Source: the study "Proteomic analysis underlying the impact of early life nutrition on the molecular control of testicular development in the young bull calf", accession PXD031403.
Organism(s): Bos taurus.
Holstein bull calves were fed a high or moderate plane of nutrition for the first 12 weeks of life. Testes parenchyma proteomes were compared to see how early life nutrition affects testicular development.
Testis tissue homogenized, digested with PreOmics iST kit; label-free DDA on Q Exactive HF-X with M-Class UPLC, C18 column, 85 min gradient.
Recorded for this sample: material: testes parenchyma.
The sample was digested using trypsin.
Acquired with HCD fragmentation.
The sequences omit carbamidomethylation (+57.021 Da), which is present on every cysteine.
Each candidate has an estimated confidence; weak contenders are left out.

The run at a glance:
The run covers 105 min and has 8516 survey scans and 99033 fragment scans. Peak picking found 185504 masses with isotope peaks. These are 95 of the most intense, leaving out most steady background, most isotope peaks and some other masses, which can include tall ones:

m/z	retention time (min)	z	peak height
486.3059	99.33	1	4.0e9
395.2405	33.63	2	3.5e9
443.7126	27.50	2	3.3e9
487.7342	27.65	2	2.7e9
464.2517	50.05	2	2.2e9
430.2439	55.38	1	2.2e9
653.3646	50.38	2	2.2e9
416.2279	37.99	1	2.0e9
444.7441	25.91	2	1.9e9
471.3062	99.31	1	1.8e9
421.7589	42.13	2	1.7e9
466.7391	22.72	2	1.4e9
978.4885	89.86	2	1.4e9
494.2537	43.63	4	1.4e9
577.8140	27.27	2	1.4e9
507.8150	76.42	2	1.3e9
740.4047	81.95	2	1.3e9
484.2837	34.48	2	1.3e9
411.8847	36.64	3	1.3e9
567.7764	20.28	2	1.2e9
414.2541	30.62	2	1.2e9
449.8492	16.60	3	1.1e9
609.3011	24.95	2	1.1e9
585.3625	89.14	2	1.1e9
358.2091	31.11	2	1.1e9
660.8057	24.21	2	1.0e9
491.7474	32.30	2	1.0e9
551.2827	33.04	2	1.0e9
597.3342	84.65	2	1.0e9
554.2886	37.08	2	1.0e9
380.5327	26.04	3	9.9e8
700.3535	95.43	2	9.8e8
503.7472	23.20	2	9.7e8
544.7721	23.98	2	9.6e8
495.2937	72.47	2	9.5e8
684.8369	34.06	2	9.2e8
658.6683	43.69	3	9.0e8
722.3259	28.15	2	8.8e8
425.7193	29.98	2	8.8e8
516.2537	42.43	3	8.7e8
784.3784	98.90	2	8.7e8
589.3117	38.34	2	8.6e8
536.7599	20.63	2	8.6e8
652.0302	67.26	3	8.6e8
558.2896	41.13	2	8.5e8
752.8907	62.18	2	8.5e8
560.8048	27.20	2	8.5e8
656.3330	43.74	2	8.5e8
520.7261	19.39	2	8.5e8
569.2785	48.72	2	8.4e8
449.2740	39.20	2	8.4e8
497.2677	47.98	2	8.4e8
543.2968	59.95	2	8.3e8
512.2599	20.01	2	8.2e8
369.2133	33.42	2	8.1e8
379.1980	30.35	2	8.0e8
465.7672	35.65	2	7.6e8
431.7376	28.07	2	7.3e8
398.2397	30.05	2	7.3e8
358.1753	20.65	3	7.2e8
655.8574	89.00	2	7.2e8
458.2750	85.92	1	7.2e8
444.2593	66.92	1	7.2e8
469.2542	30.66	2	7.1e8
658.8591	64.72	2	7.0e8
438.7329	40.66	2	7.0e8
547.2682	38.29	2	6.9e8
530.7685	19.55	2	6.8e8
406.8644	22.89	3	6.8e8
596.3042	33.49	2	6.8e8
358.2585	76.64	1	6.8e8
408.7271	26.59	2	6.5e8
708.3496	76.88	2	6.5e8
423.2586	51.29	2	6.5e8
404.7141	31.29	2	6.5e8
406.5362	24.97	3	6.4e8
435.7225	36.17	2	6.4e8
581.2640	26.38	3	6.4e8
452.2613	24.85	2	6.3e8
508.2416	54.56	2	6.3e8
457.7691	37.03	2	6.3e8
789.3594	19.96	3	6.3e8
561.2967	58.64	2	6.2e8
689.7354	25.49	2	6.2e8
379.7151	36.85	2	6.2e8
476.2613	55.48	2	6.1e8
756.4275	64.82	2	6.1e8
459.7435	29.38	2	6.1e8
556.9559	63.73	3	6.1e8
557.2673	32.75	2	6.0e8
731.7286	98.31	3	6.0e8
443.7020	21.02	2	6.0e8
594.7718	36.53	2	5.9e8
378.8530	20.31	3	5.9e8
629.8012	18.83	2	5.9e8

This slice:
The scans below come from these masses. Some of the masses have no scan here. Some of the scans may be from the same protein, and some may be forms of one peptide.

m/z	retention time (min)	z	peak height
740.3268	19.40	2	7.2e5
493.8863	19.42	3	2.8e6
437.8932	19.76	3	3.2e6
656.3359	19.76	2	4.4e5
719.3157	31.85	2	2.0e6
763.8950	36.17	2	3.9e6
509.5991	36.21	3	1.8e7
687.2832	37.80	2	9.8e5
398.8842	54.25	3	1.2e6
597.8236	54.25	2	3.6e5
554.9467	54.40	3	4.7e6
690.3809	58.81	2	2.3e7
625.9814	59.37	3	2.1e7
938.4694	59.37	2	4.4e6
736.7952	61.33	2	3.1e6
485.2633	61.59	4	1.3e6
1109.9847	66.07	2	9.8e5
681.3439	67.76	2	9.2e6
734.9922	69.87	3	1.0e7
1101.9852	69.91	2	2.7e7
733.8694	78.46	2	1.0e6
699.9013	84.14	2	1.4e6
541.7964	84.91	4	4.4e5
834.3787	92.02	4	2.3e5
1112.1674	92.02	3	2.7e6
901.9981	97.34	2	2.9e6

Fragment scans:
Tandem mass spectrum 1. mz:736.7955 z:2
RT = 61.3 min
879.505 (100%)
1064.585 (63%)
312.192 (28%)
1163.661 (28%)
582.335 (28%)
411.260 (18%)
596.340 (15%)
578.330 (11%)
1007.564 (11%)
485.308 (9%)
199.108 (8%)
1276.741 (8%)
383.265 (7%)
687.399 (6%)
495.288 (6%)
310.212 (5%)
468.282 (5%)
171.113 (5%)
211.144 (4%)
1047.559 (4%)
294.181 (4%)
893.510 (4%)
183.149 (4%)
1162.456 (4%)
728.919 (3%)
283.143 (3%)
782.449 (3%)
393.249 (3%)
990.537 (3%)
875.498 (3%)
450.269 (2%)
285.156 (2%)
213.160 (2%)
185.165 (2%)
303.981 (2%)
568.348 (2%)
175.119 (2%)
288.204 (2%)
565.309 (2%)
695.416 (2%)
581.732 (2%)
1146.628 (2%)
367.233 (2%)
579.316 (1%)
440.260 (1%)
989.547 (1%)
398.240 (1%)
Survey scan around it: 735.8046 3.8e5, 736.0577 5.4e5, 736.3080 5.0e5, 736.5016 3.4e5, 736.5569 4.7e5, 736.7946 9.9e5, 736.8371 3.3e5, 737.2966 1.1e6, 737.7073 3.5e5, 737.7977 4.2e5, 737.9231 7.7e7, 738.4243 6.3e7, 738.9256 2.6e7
Possible sequences: no peptide assigned

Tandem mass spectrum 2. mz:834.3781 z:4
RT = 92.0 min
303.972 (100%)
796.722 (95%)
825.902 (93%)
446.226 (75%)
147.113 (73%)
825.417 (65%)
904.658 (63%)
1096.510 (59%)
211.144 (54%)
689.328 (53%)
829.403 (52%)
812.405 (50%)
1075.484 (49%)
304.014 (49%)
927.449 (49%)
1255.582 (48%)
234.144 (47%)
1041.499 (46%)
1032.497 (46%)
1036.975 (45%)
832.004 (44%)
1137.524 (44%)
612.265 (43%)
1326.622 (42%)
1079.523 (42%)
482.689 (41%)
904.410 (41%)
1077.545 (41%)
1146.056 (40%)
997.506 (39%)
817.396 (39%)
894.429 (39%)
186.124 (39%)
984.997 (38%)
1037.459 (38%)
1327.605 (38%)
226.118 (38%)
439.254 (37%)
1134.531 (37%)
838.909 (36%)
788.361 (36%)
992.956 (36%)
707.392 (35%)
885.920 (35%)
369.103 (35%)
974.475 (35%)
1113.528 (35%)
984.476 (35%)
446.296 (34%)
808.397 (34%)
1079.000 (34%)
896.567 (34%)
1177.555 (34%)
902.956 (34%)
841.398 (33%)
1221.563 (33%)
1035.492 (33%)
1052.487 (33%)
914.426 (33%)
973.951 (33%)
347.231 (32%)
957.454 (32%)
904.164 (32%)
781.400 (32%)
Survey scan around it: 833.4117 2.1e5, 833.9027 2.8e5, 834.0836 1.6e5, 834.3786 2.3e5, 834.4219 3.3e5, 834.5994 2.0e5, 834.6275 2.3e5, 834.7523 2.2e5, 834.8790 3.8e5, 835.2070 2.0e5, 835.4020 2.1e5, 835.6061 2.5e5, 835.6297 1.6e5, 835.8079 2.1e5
Possible sequences:
* EM[+15.9949]EENFSVEAANYQDTIGRLQDEIQNM[+15.9949]K (prob. 0.90)
Protein: Vimentin (VIM, P48616)
Marked peaks:
- y1, 147.113
- y13²⁺, 781.400
- y7-CH4SO, 829.403
- y14²⁺, 838.909
- y15-NH3²⁺, 894.429
- y15²⁺, 902.956
- y16²⁺, 984.476
- y17-H2O²⁺, 1032.497
- y17²⁺, 1041.499
- y9, 1134.531
- b21²⁺, 1221.563

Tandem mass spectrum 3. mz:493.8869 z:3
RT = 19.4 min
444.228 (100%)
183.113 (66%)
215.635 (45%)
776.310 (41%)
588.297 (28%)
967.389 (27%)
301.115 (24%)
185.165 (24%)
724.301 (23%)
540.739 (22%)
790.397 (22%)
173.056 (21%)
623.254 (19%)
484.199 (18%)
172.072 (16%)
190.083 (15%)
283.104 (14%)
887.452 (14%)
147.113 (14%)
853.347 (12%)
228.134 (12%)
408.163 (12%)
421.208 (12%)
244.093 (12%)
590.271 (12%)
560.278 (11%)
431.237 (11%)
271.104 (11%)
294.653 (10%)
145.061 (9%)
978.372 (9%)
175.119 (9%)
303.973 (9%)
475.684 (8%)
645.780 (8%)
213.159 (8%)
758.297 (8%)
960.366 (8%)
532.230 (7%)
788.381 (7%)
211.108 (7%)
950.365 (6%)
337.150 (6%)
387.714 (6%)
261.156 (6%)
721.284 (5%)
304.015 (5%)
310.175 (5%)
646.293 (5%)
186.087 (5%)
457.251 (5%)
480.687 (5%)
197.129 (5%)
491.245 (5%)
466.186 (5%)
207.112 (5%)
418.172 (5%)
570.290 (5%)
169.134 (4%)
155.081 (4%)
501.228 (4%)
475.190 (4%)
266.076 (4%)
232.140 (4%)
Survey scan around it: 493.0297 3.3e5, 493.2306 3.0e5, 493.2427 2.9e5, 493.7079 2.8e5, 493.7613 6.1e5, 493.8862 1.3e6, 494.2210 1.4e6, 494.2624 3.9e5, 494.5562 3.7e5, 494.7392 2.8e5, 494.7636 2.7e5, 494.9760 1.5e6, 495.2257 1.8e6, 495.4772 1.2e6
Possible sequences:
* DGQVINETSQHHD (prob. 0.99)
Protein: Vimentin (VIM, P48616)
Marked peaks:
- a2, 145.061
- b2, 173.056
- y2, 271.104
- b3-H2O, 283.104
- b3, 301.115
- y3, 408.163
- y7-H2O²⁺, 418.172
- y8-H2O²⁺, 475.190
- y8-NH3²⁺, 475.684
- y8²⁺, 484.199
- y9-NH3²⁺, 532.230
- y9²⁺, 540.739
- y10²⁺, 590.271
- y5, 623.254
- y6, 724.301
- y7, 853.347
- y8-NH3, 950.365
- y8, 967.389

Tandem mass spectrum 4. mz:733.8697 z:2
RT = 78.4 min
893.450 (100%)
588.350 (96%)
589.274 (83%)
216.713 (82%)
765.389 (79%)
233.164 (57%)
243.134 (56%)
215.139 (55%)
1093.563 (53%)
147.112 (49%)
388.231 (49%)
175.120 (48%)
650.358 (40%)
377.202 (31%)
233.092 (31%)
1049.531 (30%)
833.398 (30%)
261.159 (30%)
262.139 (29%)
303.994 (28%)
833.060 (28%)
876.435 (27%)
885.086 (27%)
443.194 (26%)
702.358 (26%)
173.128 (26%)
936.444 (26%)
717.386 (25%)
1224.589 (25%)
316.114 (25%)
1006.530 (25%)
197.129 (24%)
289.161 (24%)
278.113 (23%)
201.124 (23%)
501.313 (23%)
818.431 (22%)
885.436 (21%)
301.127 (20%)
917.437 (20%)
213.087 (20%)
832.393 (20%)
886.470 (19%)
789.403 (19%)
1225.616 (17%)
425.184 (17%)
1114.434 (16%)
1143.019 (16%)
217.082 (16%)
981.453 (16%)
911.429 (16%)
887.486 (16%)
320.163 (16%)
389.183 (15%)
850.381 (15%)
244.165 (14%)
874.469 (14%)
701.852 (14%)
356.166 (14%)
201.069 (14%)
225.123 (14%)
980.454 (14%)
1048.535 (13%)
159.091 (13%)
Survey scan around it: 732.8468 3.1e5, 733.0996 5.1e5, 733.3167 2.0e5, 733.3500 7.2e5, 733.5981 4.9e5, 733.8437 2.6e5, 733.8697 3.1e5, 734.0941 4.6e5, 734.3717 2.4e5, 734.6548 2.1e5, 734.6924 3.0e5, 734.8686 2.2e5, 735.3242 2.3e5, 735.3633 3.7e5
Possible sequences:
* EIMSLQN[+0.9840]SFQLR (prob. 0.98)
Protein: Sarcolemmal membrane-associated protein (SLMAP, E1BMC6)
Marked peaks:
- y1, 175.120
- a2, 215.139
- b2-H2O, 225.123
- b2, 243.134
- b3-H2O, 356.166
- b4-H2O, 443.194
- y5, 650.358
- b6, 702.358
- y6, 765.389
- y7-NH3, 876.435
- y7, 893.450
- y8, 1006.530
- y9, 1093.563
- y10, 1224.589

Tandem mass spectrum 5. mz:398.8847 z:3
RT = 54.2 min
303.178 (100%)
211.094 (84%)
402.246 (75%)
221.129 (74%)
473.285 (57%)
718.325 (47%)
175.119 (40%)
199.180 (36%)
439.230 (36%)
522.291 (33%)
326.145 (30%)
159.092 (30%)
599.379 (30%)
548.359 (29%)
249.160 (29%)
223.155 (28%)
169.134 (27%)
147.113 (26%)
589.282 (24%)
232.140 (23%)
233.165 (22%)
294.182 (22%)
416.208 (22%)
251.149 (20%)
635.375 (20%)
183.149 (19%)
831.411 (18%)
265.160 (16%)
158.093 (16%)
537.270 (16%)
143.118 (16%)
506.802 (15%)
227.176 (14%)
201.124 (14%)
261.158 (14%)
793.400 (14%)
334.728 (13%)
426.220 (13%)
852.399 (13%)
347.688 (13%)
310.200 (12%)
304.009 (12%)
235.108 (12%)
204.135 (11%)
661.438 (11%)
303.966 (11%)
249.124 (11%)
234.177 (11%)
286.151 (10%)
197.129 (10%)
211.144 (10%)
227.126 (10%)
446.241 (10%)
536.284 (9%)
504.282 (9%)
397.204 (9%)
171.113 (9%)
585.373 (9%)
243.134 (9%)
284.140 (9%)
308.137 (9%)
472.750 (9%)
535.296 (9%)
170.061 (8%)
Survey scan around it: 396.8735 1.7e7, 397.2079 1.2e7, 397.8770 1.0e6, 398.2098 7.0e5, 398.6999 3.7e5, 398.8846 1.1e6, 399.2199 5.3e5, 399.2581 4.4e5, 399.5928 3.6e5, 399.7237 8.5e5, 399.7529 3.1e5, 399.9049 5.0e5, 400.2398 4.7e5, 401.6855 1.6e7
Possible sequences:
* TSHLPWAVAGR (prob. 0.99)
Protein: Saccharopine dehydrogenase-like oxidoreductase (SCCPDH, Q3T067)
Marked peaks:
- y1-NH3, 158.093
- Imm-W, 159.092
- y1, 175.119
- y2, 232.140
- y3-NH3, 286.151
- y3, 303.178
- b3-H2O, 308.137
- b3, 326.145
- b7²⁺, 397.204
- y4, 402.246
- b4, 439.230
- y5, 473.285
- b5, 536.284
- b7, 793.400

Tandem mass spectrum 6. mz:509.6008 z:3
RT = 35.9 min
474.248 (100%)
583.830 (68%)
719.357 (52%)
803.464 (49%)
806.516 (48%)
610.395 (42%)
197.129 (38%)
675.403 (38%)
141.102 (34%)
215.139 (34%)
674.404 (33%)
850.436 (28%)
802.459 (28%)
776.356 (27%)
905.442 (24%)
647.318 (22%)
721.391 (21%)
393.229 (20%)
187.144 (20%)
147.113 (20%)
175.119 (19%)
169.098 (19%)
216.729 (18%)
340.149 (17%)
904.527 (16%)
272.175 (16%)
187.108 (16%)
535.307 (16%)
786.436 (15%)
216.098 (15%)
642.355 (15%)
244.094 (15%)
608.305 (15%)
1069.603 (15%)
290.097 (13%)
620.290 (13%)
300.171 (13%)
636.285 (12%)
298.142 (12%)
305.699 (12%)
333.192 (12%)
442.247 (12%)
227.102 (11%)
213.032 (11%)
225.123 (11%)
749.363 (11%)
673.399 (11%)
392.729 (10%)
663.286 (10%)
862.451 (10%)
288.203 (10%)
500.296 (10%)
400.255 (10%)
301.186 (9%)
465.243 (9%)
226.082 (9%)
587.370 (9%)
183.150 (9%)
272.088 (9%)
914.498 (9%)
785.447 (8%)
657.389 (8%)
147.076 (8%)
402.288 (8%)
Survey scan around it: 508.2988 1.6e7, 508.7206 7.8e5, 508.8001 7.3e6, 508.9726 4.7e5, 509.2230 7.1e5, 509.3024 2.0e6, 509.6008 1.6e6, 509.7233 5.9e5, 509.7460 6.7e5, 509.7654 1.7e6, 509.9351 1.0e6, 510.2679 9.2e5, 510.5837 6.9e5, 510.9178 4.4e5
Possible sequences:
* NESDM[+15.9949]KPVPIVGPK (prob. 0.90)
Protein: Saccharopine dehydrogenase-like oxidoreductase (SCCPDH, Q3T067)
Marked peaks:
- y1, 147.113
- a2, 216.098
- b2-H2O, 226.082
- b2, 244.094
- y3, 301.186
- y6²⁺, 305.699
- y4, 400.255
- y6, 610.395
- y12²⁺, 642.355
- y8, 806.516
Likely also present: APEIM[+15.9949]LNSK, 2+, precursor 509.77. Ions: b2 169.098, b3 298.142, y5 608.305, y6 721.391, y7 850.436

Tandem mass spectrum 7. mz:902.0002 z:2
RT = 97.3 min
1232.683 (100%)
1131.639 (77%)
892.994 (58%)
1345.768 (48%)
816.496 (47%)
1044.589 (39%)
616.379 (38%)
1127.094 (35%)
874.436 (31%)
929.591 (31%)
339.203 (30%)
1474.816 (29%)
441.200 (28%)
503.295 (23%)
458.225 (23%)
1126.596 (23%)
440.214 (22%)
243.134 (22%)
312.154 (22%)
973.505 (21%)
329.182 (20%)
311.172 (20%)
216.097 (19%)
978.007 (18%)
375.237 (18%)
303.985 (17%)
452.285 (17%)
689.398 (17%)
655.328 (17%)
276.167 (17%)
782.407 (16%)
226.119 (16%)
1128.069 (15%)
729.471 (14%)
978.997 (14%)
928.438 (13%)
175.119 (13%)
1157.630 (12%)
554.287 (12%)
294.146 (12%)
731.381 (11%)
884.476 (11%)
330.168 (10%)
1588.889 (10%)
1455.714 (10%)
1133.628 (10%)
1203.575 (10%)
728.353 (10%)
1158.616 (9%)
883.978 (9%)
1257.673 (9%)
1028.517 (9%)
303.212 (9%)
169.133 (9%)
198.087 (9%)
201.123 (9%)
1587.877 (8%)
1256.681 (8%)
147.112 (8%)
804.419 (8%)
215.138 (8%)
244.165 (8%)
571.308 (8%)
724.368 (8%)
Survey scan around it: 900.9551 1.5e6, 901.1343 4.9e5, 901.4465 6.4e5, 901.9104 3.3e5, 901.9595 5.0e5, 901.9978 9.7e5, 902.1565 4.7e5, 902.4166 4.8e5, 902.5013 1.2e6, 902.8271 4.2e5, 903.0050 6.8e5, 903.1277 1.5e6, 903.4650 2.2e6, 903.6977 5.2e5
Possible sequences:
* QSLELTSDLSILQVTR (prob. 0.99)
Protein: Sarcolemmal membrane-associated protein (SLMAP, E1BMC6)
Marked peaks:
- y1, 175.119
- b2-H2O, 198.087
- internal-SL, 201.123
- internal-LT, 215.138
- b2, 216.097
- internal-LE, 243.134
- y2, 276.167
- b3-H2O, 311.172
- b3-NH3, 312.154
- b3, 329.182
- internal-SLE, 330.168
- y3, 375.237
- b4-H2O, 440.214
- b4-NH3, 441.200
- b4, 458.225
- y4, 503.295
- b5-NH3, 554.287
- b5, 571.308
- y5, 616.379
- b6-NH3, 655.328
- y6, 729.471
- y7, 816.496
- p-H2O²⁺, 892.994
- y10, 1131.639
- y11, 1232.683
- y12, 1345.768
- y13, 1474.816
- y14, 1587.877
- y14 iso1, 1588.889

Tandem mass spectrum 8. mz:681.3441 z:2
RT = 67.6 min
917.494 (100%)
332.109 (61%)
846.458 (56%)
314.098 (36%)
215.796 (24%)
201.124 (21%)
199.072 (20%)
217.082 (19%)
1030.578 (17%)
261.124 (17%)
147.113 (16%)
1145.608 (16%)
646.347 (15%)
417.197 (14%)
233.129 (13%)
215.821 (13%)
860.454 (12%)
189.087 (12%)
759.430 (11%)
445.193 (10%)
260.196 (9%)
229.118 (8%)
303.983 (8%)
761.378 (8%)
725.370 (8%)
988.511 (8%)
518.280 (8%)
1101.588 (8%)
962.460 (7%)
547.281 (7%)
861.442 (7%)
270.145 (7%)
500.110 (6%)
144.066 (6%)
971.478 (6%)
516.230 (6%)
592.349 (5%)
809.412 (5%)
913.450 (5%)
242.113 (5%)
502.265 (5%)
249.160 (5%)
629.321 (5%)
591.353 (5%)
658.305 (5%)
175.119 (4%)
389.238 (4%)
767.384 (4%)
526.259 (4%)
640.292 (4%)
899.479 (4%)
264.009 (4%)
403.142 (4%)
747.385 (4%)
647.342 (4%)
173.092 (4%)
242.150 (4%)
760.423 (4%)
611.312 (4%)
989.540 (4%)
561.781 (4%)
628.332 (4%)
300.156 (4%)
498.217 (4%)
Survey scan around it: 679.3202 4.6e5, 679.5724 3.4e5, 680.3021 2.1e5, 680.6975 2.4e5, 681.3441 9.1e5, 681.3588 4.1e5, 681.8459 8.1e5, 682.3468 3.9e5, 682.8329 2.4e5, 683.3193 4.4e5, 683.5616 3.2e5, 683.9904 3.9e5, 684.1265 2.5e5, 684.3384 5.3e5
Possible sequences:
* DTDIASLQEELK (prob. 0.99)
Protein: Sarcolemmal membrane-associated protein (SLMAP, E1BMC6)
Marked peaks:
- y1, 147.113
- a2, 189.087
- b2-H2O, 199.072
- internal-SL, 201.124
- b2, 217.082
- internal-DI, 229.118
- internal-LQ, 242.150
- y2, 260.196
- internal-DIA, 300.156
- b3-H2O, 314.098
- b3, 332.109
- y3, 389.238
- a4, 417.197
- b4, 445.193
- b5-H2O, 498.217
- b5, 516.230
- y4, 518.280
- y5-H2O, 628.332
- y5-NH3, 629.321
- y5, 646.347
- y6, 759.430
- y7, 846.458
- y8-H2O, 899.479
- y8, 917.494
- y9, 1030.578
- y10, 1145.608

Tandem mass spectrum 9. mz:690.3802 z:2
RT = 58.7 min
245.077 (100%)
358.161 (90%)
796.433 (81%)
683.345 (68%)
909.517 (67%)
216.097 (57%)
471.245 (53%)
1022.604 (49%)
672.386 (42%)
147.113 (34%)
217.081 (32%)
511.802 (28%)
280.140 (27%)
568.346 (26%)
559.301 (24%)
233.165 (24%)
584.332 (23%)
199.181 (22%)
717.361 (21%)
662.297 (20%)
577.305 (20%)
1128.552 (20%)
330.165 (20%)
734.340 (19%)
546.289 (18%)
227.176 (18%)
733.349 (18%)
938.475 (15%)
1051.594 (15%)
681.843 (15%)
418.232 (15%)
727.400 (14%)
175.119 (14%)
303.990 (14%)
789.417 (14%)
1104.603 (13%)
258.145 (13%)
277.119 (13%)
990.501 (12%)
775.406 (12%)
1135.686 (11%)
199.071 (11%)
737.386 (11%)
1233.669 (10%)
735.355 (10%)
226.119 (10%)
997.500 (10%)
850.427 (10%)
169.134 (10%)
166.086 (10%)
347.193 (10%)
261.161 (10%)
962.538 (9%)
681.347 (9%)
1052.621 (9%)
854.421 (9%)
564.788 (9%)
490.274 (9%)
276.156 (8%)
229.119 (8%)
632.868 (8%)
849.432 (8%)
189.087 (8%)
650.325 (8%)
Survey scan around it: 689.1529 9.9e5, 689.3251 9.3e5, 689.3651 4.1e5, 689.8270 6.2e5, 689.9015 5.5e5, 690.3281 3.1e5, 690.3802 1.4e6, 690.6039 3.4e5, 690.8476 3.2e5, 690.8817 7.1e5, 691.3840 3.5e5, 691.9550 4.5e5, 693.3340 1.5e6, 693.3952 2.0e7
Possible sequences:
* DEILLLHQAAEK (prob. 0.99)
Protein: Sarcolemmal membrane-associated protein (SLMAP, E1BMC6)
Marked peaks:
- y1, 147.113
- internal-IL-CO, 199.181
- a2, 217.081
- internal-IL, 227.176
- b2, 245.077
- y2-H2O, 258.145
- y2, 276.156
- a3, 330.165
- y3, 347.193
- b3, 358.161
- y4, 418.232
- b4, 471.245
- y9²⁺, 511.802
- y5, 546.289
- y10²⁺, 568.346
- b5, 584.332
- y11²⁺, 632.868
- y6, 683.345
- y7, 796.433
- y8, 909.517
- b8, 962.538
- y9, 1022.604
- b10, 1104.603
- y10, 1135.686

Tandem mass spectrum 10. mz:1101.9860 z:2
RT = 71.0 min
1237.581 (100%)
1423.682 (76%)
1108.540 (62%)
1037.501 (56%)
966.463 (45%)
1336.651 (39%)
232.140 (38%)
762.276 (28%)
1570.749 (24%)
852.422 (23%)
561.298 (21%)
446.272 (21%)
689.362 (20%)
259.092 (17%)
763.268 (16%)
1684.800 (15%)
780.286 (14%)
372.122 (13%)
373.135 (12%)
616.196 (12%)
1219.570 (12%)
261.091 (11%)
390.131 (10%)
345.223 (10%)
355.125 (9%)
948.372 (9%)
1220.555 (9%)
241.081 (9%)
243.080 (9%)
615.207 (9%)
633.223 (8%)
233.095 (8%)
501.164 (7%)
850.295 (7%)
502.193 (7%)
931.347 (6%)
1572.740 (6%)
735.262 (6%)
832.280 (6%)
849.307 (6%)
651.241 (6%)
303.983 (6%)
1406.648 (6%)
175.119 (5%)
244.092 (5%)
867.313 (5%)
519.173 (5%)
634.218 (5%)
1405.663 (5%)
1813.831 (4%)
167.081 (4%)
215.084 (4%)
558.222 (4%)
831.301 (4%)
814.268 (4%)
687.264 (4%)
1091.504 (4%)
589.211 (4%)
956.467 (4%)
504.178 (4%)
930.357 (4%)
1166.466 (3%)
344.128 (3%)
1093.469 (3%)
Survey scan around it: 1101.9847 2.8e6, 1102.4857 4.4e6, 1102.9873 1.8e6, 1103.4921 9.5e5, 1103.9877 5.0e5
Possible sequences:
* EMEENFSVEAANYQDTIGR (prob. 0.99)
Protein: Vimentin (VIM, P48616)
Marked peaks:
- y1, 175.119
- y2, 232.140
- a2, 233.095
- internal-EE-H2O, 241.081
- b2-H2O, 243.080
- internal-EN, 244.092
- internal-EE, 259.092
- b2, 261.091
- y3, 345.223
- internal-EEN-H2O, 355.125
- b3-H2O, 372.122
- internal-EEN, 373.135
- b3, 390.131
- y4, 446.272
- b4-H2O, 501.164
- internal-MEEN, 504.178
- b4, 519.173
- y5, 561.298
- b5-H2O, 615.207
- b5-NH3, 616.196
- b5, 633.223
- y6, 689.362
- b6-H2O, 762.276
- b6-NH3, 763.268
- b6, 780.286
- b7-H2O, 849.307
- b7-NH3, 850.295
- y7, 852.422
- b7, 867.313
- b8-H2O, 948.372
- y8, 966.463
- y9, 1037.501
- y10-NH3, 1091.504
- p-NH3²⁺, 1093.469
- y10, 1108.540
- b10, 1166.466
- y11-H2O, 1219.570
- y11-NH3, 1220.555
- y11, 1237.581
- y12, 1336.651
- y13-H2O, 1405.663
- y13-NH3, 1406.648
- y13, 1423.682
- y14, 1570.749
- y15, 1684.800
- y16, 1813.831

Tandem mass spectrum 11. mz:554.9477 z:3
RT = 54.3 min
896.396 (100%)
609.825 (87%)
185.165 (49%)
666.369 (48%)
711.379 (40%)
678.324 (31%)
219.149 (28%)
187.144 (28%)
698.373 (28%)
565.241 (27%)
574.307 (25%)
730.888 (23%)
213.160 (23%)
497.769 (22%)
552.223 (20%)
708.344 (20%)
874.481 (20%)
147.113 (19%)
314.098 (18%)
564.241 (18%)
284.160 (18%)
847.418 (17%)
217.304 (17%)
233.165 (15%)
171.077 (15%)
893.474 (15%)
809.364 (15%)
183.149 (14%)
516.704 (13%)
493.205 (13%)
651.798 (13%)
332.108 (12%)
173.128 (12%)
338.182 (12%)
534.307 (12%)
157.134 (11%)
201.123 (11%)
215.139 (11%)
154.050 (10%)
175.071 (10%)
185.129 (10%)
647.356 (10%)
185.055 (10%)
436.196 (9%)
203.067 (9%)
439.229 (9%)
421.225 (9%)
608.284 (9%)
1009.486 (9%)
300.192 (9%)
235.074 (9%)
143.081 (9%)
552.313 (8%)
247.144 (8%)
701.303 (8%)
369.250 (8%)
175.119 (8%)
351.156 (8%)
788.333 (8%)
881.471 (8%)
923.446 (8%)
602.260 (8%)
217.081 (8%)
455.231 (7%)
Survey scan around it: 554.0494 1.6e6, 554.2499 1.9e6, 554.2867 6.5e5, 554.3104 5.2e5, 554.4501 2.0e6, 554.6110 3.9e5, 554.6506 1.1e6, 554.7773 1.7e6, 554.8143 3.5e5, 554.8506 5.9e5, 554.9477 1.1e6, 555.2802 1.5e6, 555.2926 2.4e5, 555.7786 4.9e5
Possible sequences:
* DSEIASTRDELLSAR (prob. 0.90)
Protein: Sarcolemmal membrane-associated protein (SLMAP, E1BMC6)
Marked peaks:
- a2, 175.071
- y1, 175.119
- b2-H2O, 185.055
- b2, 203.067
- b3-H2O, 314.098
- b3, 332.108
- y10²⁺, 574.307
- y11²⁺, 609.825
- y12²⁺, 666.369
- y13²⁺, 730.888

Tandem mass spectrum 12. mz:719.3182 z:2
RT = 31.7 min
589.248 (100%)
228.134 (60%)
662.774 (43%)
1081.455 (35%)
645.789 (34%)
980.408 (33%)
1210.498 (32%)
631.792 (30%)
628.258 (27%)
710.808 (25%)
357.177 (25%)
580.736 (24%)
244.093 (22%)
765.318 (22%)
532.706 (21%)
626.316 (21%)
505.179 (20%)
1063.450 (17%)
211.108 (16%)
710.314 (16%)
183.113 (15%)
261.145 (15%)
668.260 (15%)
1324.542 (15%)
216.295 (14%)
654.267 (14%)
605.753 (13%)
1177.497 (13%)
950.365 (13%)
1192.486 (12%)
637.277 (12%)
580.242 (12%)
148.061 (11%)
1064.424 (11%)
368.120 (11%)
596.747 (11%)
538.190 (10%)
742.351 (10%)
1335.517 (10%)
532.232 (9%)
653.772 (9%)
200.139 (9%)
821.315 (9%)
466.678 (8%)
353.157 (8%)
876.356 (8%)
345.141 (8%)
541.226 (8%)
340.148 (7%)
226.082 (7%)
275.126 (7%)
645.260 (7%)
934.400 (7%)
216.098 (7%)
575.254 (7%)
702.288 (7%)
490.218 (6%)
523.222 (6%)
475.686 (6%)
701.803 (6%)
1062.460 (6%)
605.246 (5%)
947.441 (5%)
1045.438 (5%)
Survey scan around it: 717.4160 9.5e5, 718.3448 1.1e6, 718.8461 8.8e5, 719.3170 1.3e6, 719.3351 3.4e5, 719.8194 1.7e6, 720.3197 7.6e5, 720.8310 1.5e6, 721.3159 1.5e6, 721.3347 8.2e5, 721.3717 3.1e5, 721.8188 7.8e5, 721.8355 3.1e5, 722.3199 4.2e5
Possible sequences:
* INETSQHHDDLE (prob. 0.99)
Protein: Vimentin (VIM, P48616)
Marked peaks:
- y1, 148.061
- a2, 200.139
- b2-NH3, 211.108
- internal-SQ, 216.098
- internal-NE-H2O, 226.082
- b2, 228.134
- internal-NE, 244.093
- y2, 261.145
- internal-HH, 275.126
- b3-NH3, 340.148
- internal-NET, 345.141
- internal-SQH, 353.157
- b3, 357.177
- internal-HDD, 368.120
- internal-SQHH, 490.218
- internal-HHDD, 505.179
- b9-NH3²⁺, 523.222
- y9²⁺, 541.226
- b10-H2O²⁺, 580.242
- b10-NH3²⁺, 580.736
- b10²⁺, 589.248
- y10-H2O²⁺, 596.747
- y10²⁺, 605.753
- y5, 628.258
- b11-NH3²⁺, 637.277
- b11²⁺, 645.789
- y11-H2O²⁺, 653.772
- y11-NH3²⁺, 654.267
- y11²⁺, 662.774
- p-H2O²⁺, 710.314
- p-NH3²⁺, 710.808
- y6, 765.318
- y7-NH3, 876.356
- b8, 947.441
- y8, 980.408
- b9-NH3, 1045.438
- b9, 1062.460
- y9-H2O, 1063.450
- y9-NH3, 1064.424
- y9, 1081.455
- b10, 1177.497
- y10-H2O, 1192.486
- y10, 1210.498
- y11, 1324.542

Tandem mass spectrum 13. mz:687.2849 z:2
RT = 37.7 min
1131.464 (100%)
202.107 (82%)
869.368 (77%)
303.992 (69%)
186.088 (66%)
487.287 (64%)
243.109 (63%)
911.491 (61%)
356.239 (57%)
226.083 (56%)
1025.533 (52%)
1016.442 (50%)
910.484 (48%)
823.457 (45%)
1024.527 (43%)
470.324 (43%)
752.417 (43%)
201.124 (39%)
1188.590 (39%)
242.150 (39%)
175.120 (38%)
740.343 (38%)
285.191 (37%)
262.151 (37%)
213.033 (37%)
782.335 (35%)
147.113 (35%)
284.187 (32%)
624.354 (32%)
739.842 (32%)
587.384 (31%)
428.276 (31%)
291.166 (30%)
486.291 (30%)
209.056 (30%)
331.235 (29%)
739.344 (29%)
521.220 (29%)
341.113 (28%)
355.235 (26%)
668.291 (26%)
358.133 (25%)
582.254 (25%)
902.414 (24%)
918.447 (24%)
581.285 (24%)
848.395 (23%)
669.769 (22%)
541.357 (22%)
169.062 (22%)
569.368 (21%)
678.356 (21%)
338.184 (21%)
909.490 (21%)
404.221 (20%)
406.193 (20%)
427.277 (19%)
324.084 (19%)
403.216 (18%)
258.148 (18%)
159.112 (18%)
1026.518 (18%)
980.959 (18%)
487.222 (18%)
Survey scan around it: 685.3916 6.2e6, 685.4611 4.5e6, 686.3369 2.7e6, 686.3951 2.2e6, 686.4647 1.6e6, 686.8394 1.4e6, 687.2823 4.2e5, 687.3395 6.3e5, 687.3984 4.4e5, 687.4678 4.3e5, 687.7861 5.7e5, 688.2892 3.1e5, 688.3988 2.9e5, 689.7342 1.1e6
Possible sequences:
* NQDFSNFDDSGK (prob. 0.99)
Protein: Protein NEDD1 (NEDD1, Q3B7M6)
Marked peaks:
- y1, 147.113
- b2-NH3, 226.083
- b2, 243.109
- y3, 291.166
- b3-NH3, 341.113
- b3, 358.133
- y4, 406.193
- y5, 521.220
- y6, 668.291
- y7, 782.335
- y8, 869.368
- y9, 1016.442
- y10, 1131.464

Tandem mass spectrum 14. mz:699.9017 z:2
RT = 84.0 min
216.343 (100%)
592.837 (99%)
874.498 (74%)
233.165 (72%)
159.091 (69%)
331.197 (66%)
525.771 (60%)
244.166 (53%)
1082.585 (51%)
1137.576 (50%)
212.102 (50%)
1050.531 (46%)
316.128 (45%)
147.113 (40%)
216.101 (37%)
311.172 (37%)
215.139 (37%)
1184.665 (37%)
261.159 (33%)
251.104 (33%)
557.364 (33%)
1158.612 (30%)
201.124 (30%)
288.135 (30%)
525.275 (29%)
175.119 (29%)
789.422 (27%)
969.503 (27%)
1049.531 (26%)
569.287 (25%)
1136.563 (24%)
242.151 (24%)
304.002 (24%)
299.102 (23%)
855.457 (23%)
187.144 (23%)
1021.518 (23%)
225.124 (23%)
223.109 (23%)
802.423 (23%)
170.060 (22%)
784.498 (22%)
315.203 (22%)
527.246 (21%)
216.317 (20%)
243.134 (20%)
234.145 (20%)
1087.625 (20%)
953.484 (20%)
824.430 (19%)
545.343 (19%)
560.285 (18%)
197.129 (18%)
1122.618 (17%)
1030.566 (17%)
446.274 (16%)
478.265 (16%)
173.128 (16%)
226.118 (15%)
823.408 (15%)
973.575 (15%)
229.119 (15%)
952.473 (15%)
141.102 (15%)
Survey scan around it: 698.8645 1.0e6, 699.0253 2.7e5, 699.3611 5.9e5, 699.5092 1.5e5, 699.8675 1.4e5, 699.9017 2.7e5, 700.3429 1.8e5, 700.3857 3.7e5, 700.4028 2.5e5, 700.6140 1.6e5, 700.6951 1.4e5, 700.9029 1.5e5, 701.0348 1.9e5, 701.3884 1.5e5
Possible sequences:
* LTPNVTDIVSIAR (prob. 0.99)
Protein: Dihydropyrimidine dehydrogenase [NADP(+)] (DPYD, Q28007)
Marked peaks:
- y1, 175.119
- a2, 187.144
- b2-H2O, 197.129
- b2, 215.139
- y4, 446.274
- y5, 545.343
- y11²⁺, 592.837
- y8, 874.498
- y9, 973.575
- y10, 1087.625
- y11, 1184.665

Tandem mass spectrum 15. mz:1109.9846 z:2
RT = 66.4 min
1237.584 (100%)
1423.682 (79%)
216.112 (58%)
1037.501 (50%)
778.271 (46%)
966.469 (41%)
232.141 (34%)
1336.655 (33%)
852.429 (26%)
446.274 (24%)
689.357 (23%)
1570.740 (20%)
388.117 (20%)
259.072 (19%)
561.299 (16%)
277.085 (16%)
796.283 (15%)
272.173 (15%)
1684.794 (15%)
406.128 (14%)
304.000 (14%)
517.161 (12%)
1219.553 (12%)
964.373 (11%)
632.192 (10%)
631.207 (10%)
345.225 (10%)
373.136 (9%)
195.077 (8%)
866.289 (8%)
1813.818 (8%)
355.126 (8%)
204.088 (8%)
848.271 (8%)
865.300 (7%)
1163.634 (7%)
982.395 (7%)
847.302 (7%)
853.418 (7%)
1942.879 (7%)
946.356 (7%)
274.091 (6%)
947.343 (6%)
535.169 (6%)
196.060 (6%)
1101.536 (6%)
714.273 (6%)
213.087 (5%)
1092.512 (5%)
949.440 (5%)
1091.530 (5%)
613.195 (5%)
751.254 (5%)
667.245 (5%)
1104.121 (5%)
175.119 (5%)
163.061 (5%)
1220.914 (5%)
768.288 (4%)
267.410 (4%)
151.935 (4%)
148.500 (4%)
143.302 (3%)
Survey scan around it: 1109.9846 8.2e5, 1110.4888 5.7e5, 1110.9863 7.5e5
Compared with scan 10, this peptide measures about 16.00 Da heavier. Recurring here: that scan's y8, y9, y11, y12, y13, y14, y15 and y16. Moved by the same mass: that scan's b2 to 277.085, b3 to 406.128, b4 to 535.169, b6 to 796.283.
Possible sequences:
* EM[+15.9949]EENFSVEAANYQDTIGR (prob. 0.99)
Protein: Vimentin (VIM, P48616)
Marked peaks:
- y1, 175.119
- b2-CH4SO, 213.087
- y2, 232.141
- b2-H2O, 259.072
- b2, 277.085
- y3, 345.225
- internal-EEN-H2O, 355.126
- internal-EEN, 373.136
- b3-H2O, 388.117
- b3, 406.128
- y4, 446.274
- b4-H2O, 517.161
- b4, 535.169
- y5, 561.299
- b5-H2O, 631.207
- b5-NH3, 632.192
- y6, 689.357
- a6, 768.288
- b6-H2O, 778.271
- b6, 796.283
- y7, 852.429
- b7-H2O, 865.300
- b7-NH3, 866.289
- y8-NH3, 949.440
- b8-H2O, 964.373
- y8, 966.469
- y9, 1037.501
- y11, 1237.584
- y12, 1336.655
- y13, 1423.682
- y14, 1570.740
- y15, 1684.794
- y16, 1813.818
- y17, 1942.879

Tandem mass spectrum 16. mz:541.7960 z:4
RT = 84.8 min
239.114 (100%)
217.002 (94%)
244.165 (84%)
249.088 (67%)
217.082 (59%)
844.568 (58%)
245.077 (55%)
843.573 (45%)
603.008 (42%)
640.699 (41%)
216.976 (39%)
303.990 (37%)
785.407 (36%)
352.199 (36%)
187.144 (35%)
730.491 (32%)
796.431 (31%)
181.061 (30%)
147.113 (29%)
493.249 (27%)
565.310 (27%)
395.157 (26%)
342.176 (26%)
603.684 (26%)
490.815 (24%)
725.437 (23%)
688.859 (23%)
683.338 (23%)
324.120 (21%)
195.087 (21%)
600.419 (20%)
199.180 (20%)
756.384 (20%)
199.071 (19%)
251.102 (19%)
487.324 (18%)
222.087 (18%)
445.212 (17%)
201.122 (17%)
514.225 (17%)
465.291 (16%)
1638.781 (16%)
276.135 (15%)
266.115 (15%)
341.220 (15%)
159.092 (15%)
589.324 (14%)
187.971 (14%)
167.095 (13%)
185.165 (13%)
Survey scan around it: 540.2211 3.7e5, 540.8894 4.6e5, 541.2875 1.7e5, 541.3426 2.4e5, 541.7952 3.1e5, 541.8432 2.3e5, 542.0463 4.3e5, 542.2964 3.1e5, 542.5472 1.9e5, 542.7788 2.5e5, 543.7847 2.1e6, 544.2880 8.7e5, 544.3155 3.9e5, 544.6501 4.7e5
Relative to scan 9, the neutral mass is about 784.41 Da heavier. Shared peaks include that scan's b2, y1, y6 and y7.
Possible sequences:
* DELLSARDEILLLHQAAEK (prob. 0.90)
Protein: Sarcolemmal membrane-associated protein (SLMAP, E1BMC6)
Marked peaks:
- y1, 147.113
- a2, 217.082
- b2, 245.077
- y6²⁺, 342.176
- y15³⁺, 565.310
- y16³⁺, 603.008
- y17³⁺, 640.699
- y6, 683.338
- b7, 785.407
- y7, 796.431

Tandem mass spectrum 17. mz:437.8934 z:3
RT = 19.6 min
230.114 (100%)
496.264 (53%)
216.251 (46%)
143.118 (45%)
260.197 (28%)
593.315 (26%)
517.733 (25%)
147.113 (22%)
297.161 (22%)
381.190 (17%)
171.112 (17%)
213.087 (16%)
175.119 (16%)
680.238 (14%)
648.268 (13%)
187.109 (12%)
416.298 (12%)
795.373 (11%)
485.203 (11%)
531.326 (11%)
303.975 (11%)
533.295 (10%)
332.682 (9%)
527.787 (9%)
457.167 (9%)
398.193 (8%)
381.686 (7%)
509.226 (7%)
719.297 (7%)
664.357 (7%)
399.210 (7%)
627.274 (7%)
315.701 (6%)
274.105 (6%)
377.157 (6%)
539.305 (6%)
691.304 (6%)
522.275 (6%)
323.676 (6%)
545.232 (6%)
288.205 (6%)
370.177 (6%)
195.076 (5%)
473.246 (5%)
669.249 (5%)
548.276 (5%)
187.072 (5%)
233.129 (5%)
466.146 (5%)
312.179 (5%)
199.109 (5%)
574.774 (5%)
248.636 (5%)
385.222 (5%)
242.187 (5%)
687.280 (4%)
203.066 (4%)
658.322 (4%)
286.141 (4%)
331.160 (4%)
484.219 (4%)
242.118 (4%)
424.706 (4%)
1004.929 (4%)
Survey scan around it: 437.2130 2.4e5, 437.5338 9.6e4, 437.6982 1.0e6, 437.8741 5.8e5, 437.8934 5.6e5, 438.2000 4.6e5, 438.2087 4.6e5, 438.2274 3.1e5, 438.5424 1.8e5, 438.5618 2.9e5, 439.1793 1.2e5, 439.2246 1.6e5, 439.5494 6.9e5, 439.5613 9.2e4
Possible sequences:
* EQHLRDSADLK (prob. 0.95)
Protein: Sarcolemmal membrane-associated protein (SLMAP, E1BMC6)
Marked peaks:
- y1, 147.113
- a2, 230.114
- y2-H2O, 242.187
- y2, 260.197
- internal-DSA, 274.105
- b5-H2O²⁺, 323.676
- b5²⁺, 332.682
- b3-H2O, 377.157
- b6-H2O²⁺, 381.190
- b6-NH3²⁺, 381.686
- internal-LRD, 385.222
- b7-H2O²⁺, 424.706
- b9-H2O²⁺, 517.733
- y9²⁺, 527.787
- y5, 533.295
- b10-NH3²⁺, 574.774
- b5, 664.357

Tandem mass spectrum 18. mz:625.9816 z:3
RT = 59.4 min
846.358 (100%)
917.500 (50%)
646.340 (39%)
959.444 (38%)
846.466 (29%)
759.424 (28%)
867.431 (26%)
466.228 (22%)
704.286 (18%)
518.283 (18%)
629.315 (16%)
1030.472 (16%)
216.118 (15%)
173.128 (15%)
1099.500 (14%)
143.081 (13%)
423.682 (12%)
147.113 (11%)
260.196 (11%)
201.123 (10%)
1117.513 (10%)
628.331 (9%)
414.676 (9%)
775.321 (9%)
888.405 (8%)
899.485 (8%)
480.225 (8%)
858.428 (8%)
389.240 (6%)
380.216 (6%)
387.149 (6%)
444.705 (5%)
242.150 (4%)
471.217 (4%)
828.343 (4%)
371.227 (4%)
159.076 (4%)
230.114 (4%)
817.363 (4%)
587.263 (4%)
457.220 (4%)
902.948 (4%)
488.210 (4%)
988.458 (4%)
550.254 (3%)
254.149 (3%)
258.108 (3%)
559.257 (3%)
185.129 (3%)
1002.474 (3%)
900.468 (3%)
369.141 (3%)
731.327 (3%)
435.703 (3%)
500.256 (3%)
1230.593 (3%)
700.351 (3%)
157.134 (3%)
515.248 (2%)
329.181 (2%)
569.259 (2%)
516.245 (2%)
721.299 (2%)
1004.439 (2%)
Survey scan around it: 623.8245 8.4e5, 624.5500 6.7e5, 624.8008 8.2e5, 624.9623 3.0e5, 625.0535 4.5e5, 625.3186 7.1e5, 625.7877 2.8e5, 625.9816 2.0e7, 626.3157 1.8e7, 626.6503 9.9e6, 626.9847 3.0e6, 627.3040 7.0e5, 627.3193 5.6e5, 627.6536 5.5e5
Relative to scan 8, this peptide measures about 514.25 Da heavier. Shared peaks include scan 8's y1, y2, y3, y4, y5, y6, y7 and y8. Shifted by that mass: that scan's b2 to 731.327 (b7 here), b3 to 846.358 (b8 here), b4 to 959.444 (b9 here), b5 to 1030.472 (b10 here).
Possible sequences:
* AASERDTDIASLQEELK (prob. 0.99)
Protein: Sarcolemmal membrane-associated protein (SLMAP, E1BMC6)
Marked peaks:
- b2, 143.081
- y1, 147.113
- internal-IA-CO, 157.134
- internal-AS, 159.076
- internal-SL-CO, 173.128
- internal-IA, 185.129
- internal-SL, 201.123
- b3, 230.114
- internal-LQ, 242.150
- internal-QE, 258.108
- y2, 260.196
- internal-SLQ, 329.181
- internal-QEE-H2O, 369.141
- y3-H2O, 371.227
- y6²⁺, 380.216
- internal-QEE, 387.149
- y3, 389.240
- b8-H2O²⁺, 414.676
- b8²⁺, 423.682
- b9-H2O²⁺, 471.217
- b9²⁺, 480.225
- internal-SERD, 488.210
- y4, 518.283
- b11-H2O²⁺, 550.254
- b11²⁺, 559.257
- y5-H2O, 628.331
- y5-NH3, 629.315
- y5, 646.340
- b7, 731.327
- y6, 759.424
- b8-H2O, 828.343
- b8, 846.358
- y7, 846.466
- y15-H2O²⁺, 858.428
- y15²⁺, 867.431
- y8-H2O, 899.485
- y8-NH3, 900.468
- y16²⁺, 902.948
- y8, 917.500
- b9, 959.444
- b10, 1030.472
- b11-H2O, 1099.500
- b11, 1117.513
- b12, 1230.593

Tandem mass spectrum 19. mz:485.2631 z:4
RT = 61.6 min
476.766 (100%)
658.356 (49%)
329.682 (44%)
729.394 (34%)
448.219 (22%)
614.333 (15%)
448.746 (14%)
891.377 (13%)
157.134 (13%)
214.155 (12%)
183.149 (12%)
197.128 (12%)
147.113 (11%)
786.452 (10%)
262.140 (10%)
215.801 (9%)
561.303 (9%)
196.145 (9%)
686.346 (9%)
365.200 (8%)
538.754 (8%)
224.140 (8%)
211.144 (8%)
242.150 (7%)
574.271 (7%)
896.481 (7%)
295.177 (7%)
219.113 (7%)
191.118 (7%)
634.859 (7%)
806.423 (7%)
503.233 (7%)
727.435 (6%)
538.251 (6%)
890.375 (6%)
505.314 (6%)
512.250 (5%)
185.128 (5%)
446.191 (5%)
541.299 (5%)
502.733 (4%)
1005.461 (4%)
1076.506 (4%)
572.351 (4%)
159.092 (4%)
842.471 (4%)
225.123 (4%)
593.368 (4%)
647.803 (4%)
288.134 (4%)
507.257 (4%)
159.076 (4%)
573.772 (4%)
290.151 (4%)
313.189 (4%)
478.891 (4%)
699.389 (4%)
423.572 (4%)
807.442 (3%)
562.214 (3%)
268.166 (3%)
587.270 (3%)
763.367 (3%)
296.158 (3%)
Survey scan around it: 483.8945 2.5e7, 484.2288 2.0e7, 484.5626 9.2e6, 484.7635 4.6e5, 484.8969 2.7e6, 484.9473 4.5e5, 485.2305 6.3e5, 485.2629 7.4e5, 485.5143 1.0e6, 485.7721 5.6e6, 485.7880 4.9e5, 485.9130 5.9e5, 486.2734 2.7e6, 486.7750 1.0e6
Possible sequences:
* LRETNLDSLPLVDTHSK (prob. 0.50)
Protein: Vimentin (VIM, P48616), if the peptide is right
Marked peaks:
- y1, 147.113
- b3-H2O²⁺, 191.118
- y8²⁺, 448.746
- b10-H2O²⁺, 561.303
- y5, 587.270
- b5, 614.333
- y6, 686.346
- y8, 896.481

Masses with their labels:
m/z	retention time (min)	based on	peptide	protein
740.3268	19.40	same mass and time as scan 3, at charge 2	DGQVINETSQHHD	VIM
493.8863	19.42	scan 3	DGQVINETSQHHD	VIM
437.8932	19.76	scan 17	EQHLRDSADLK	SLMAP
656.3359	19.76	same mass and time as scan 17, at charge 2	EQHLRDSADLK	SLMAP
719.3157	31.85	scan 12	INETSQHHDDLE	VIM
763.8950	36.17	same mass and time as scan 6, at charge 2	NESDM[+15.9949]KPVPIVGPK	SCCPDH
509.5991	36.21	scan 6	NESDM[+15.9949]KPVPIVGPK	SCCPDH
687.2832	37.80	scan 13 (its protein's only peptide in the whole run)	NQDFSNFDDSGK	NEDD1 (rests on one peptide)
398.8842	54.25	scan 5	TSHLPWAVAGR	SCCPDH
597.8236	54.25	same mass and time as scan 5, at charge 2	TSHLPWAVAGR	SCCPDH
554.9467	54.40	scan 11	DSEIASTRDELLSAR	SLMAP
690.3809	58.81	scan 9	DEILLLHQAAEK	SLMAP
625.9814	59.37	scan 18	AASERDTDIASLQEELK	SLMAP
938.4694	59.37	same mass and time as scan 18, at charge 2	AASERDTDIASLQEELK	SLMAP
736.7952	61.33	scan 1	unknown	-
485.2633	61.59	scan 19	LRETNLDSLPLVDTHSK (uncertain)	VIM, if the peptide is right
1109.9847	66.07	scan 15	EM[+15.9949]EENFSVEAANYQDTIGR	VIM
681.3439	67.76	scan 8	DTDIASLQEELK	SLMAP
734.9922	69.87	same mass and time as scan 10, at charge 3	EMEENFSVEAANYQDTIGR	VIM
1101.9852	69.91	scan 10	EMEENFSVEAANYQDTIGR	VIM
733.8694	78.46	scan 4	EIMSLQN[+0.9840]SFQLR	SLMAP
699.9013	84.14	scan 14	LTPNVTDIVSIAR	DPYD
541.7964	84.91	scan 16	DELLSARDEILLLHQAAEK	SLMAP
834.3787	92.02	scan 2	EM[+15.9949]EENFSVEAANYQDTIGRLQDEIQNM[+15.9949]K	VIM
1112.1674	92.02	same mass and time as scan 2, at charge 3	EM[+15.9949]EENFSVEAANYQDTIGRLQDEIQNM[+15.9949]K	VIM
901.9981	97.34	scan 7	QSLELTSDLSILQVTR	SLMAP

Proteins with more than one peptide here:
- Scans 2, 3, 10, 12 and 15: 4 peptides of Vimentin (VIM, P48616). These scans cover residues 346-373 and 451-466 of its 466 residues. Scan 19 may belong here too.
- Scans 4, 7, 8, 9, 11, 16, 17 and 18: 8 peptides of Sarcolemmal membrane-associated protein (SLMAP, E1BMC6). These scans cover residues 584-627, 646-657, 717-732 and 744-754 of its 842 residues.
- Scans 5 and 6: 2 peptides of Saccharopine dehydrogenase-like oxidoreductase (SCCPDH, Q3T067). These scans cover residues 37-47 and 215-228 of its 429 residues.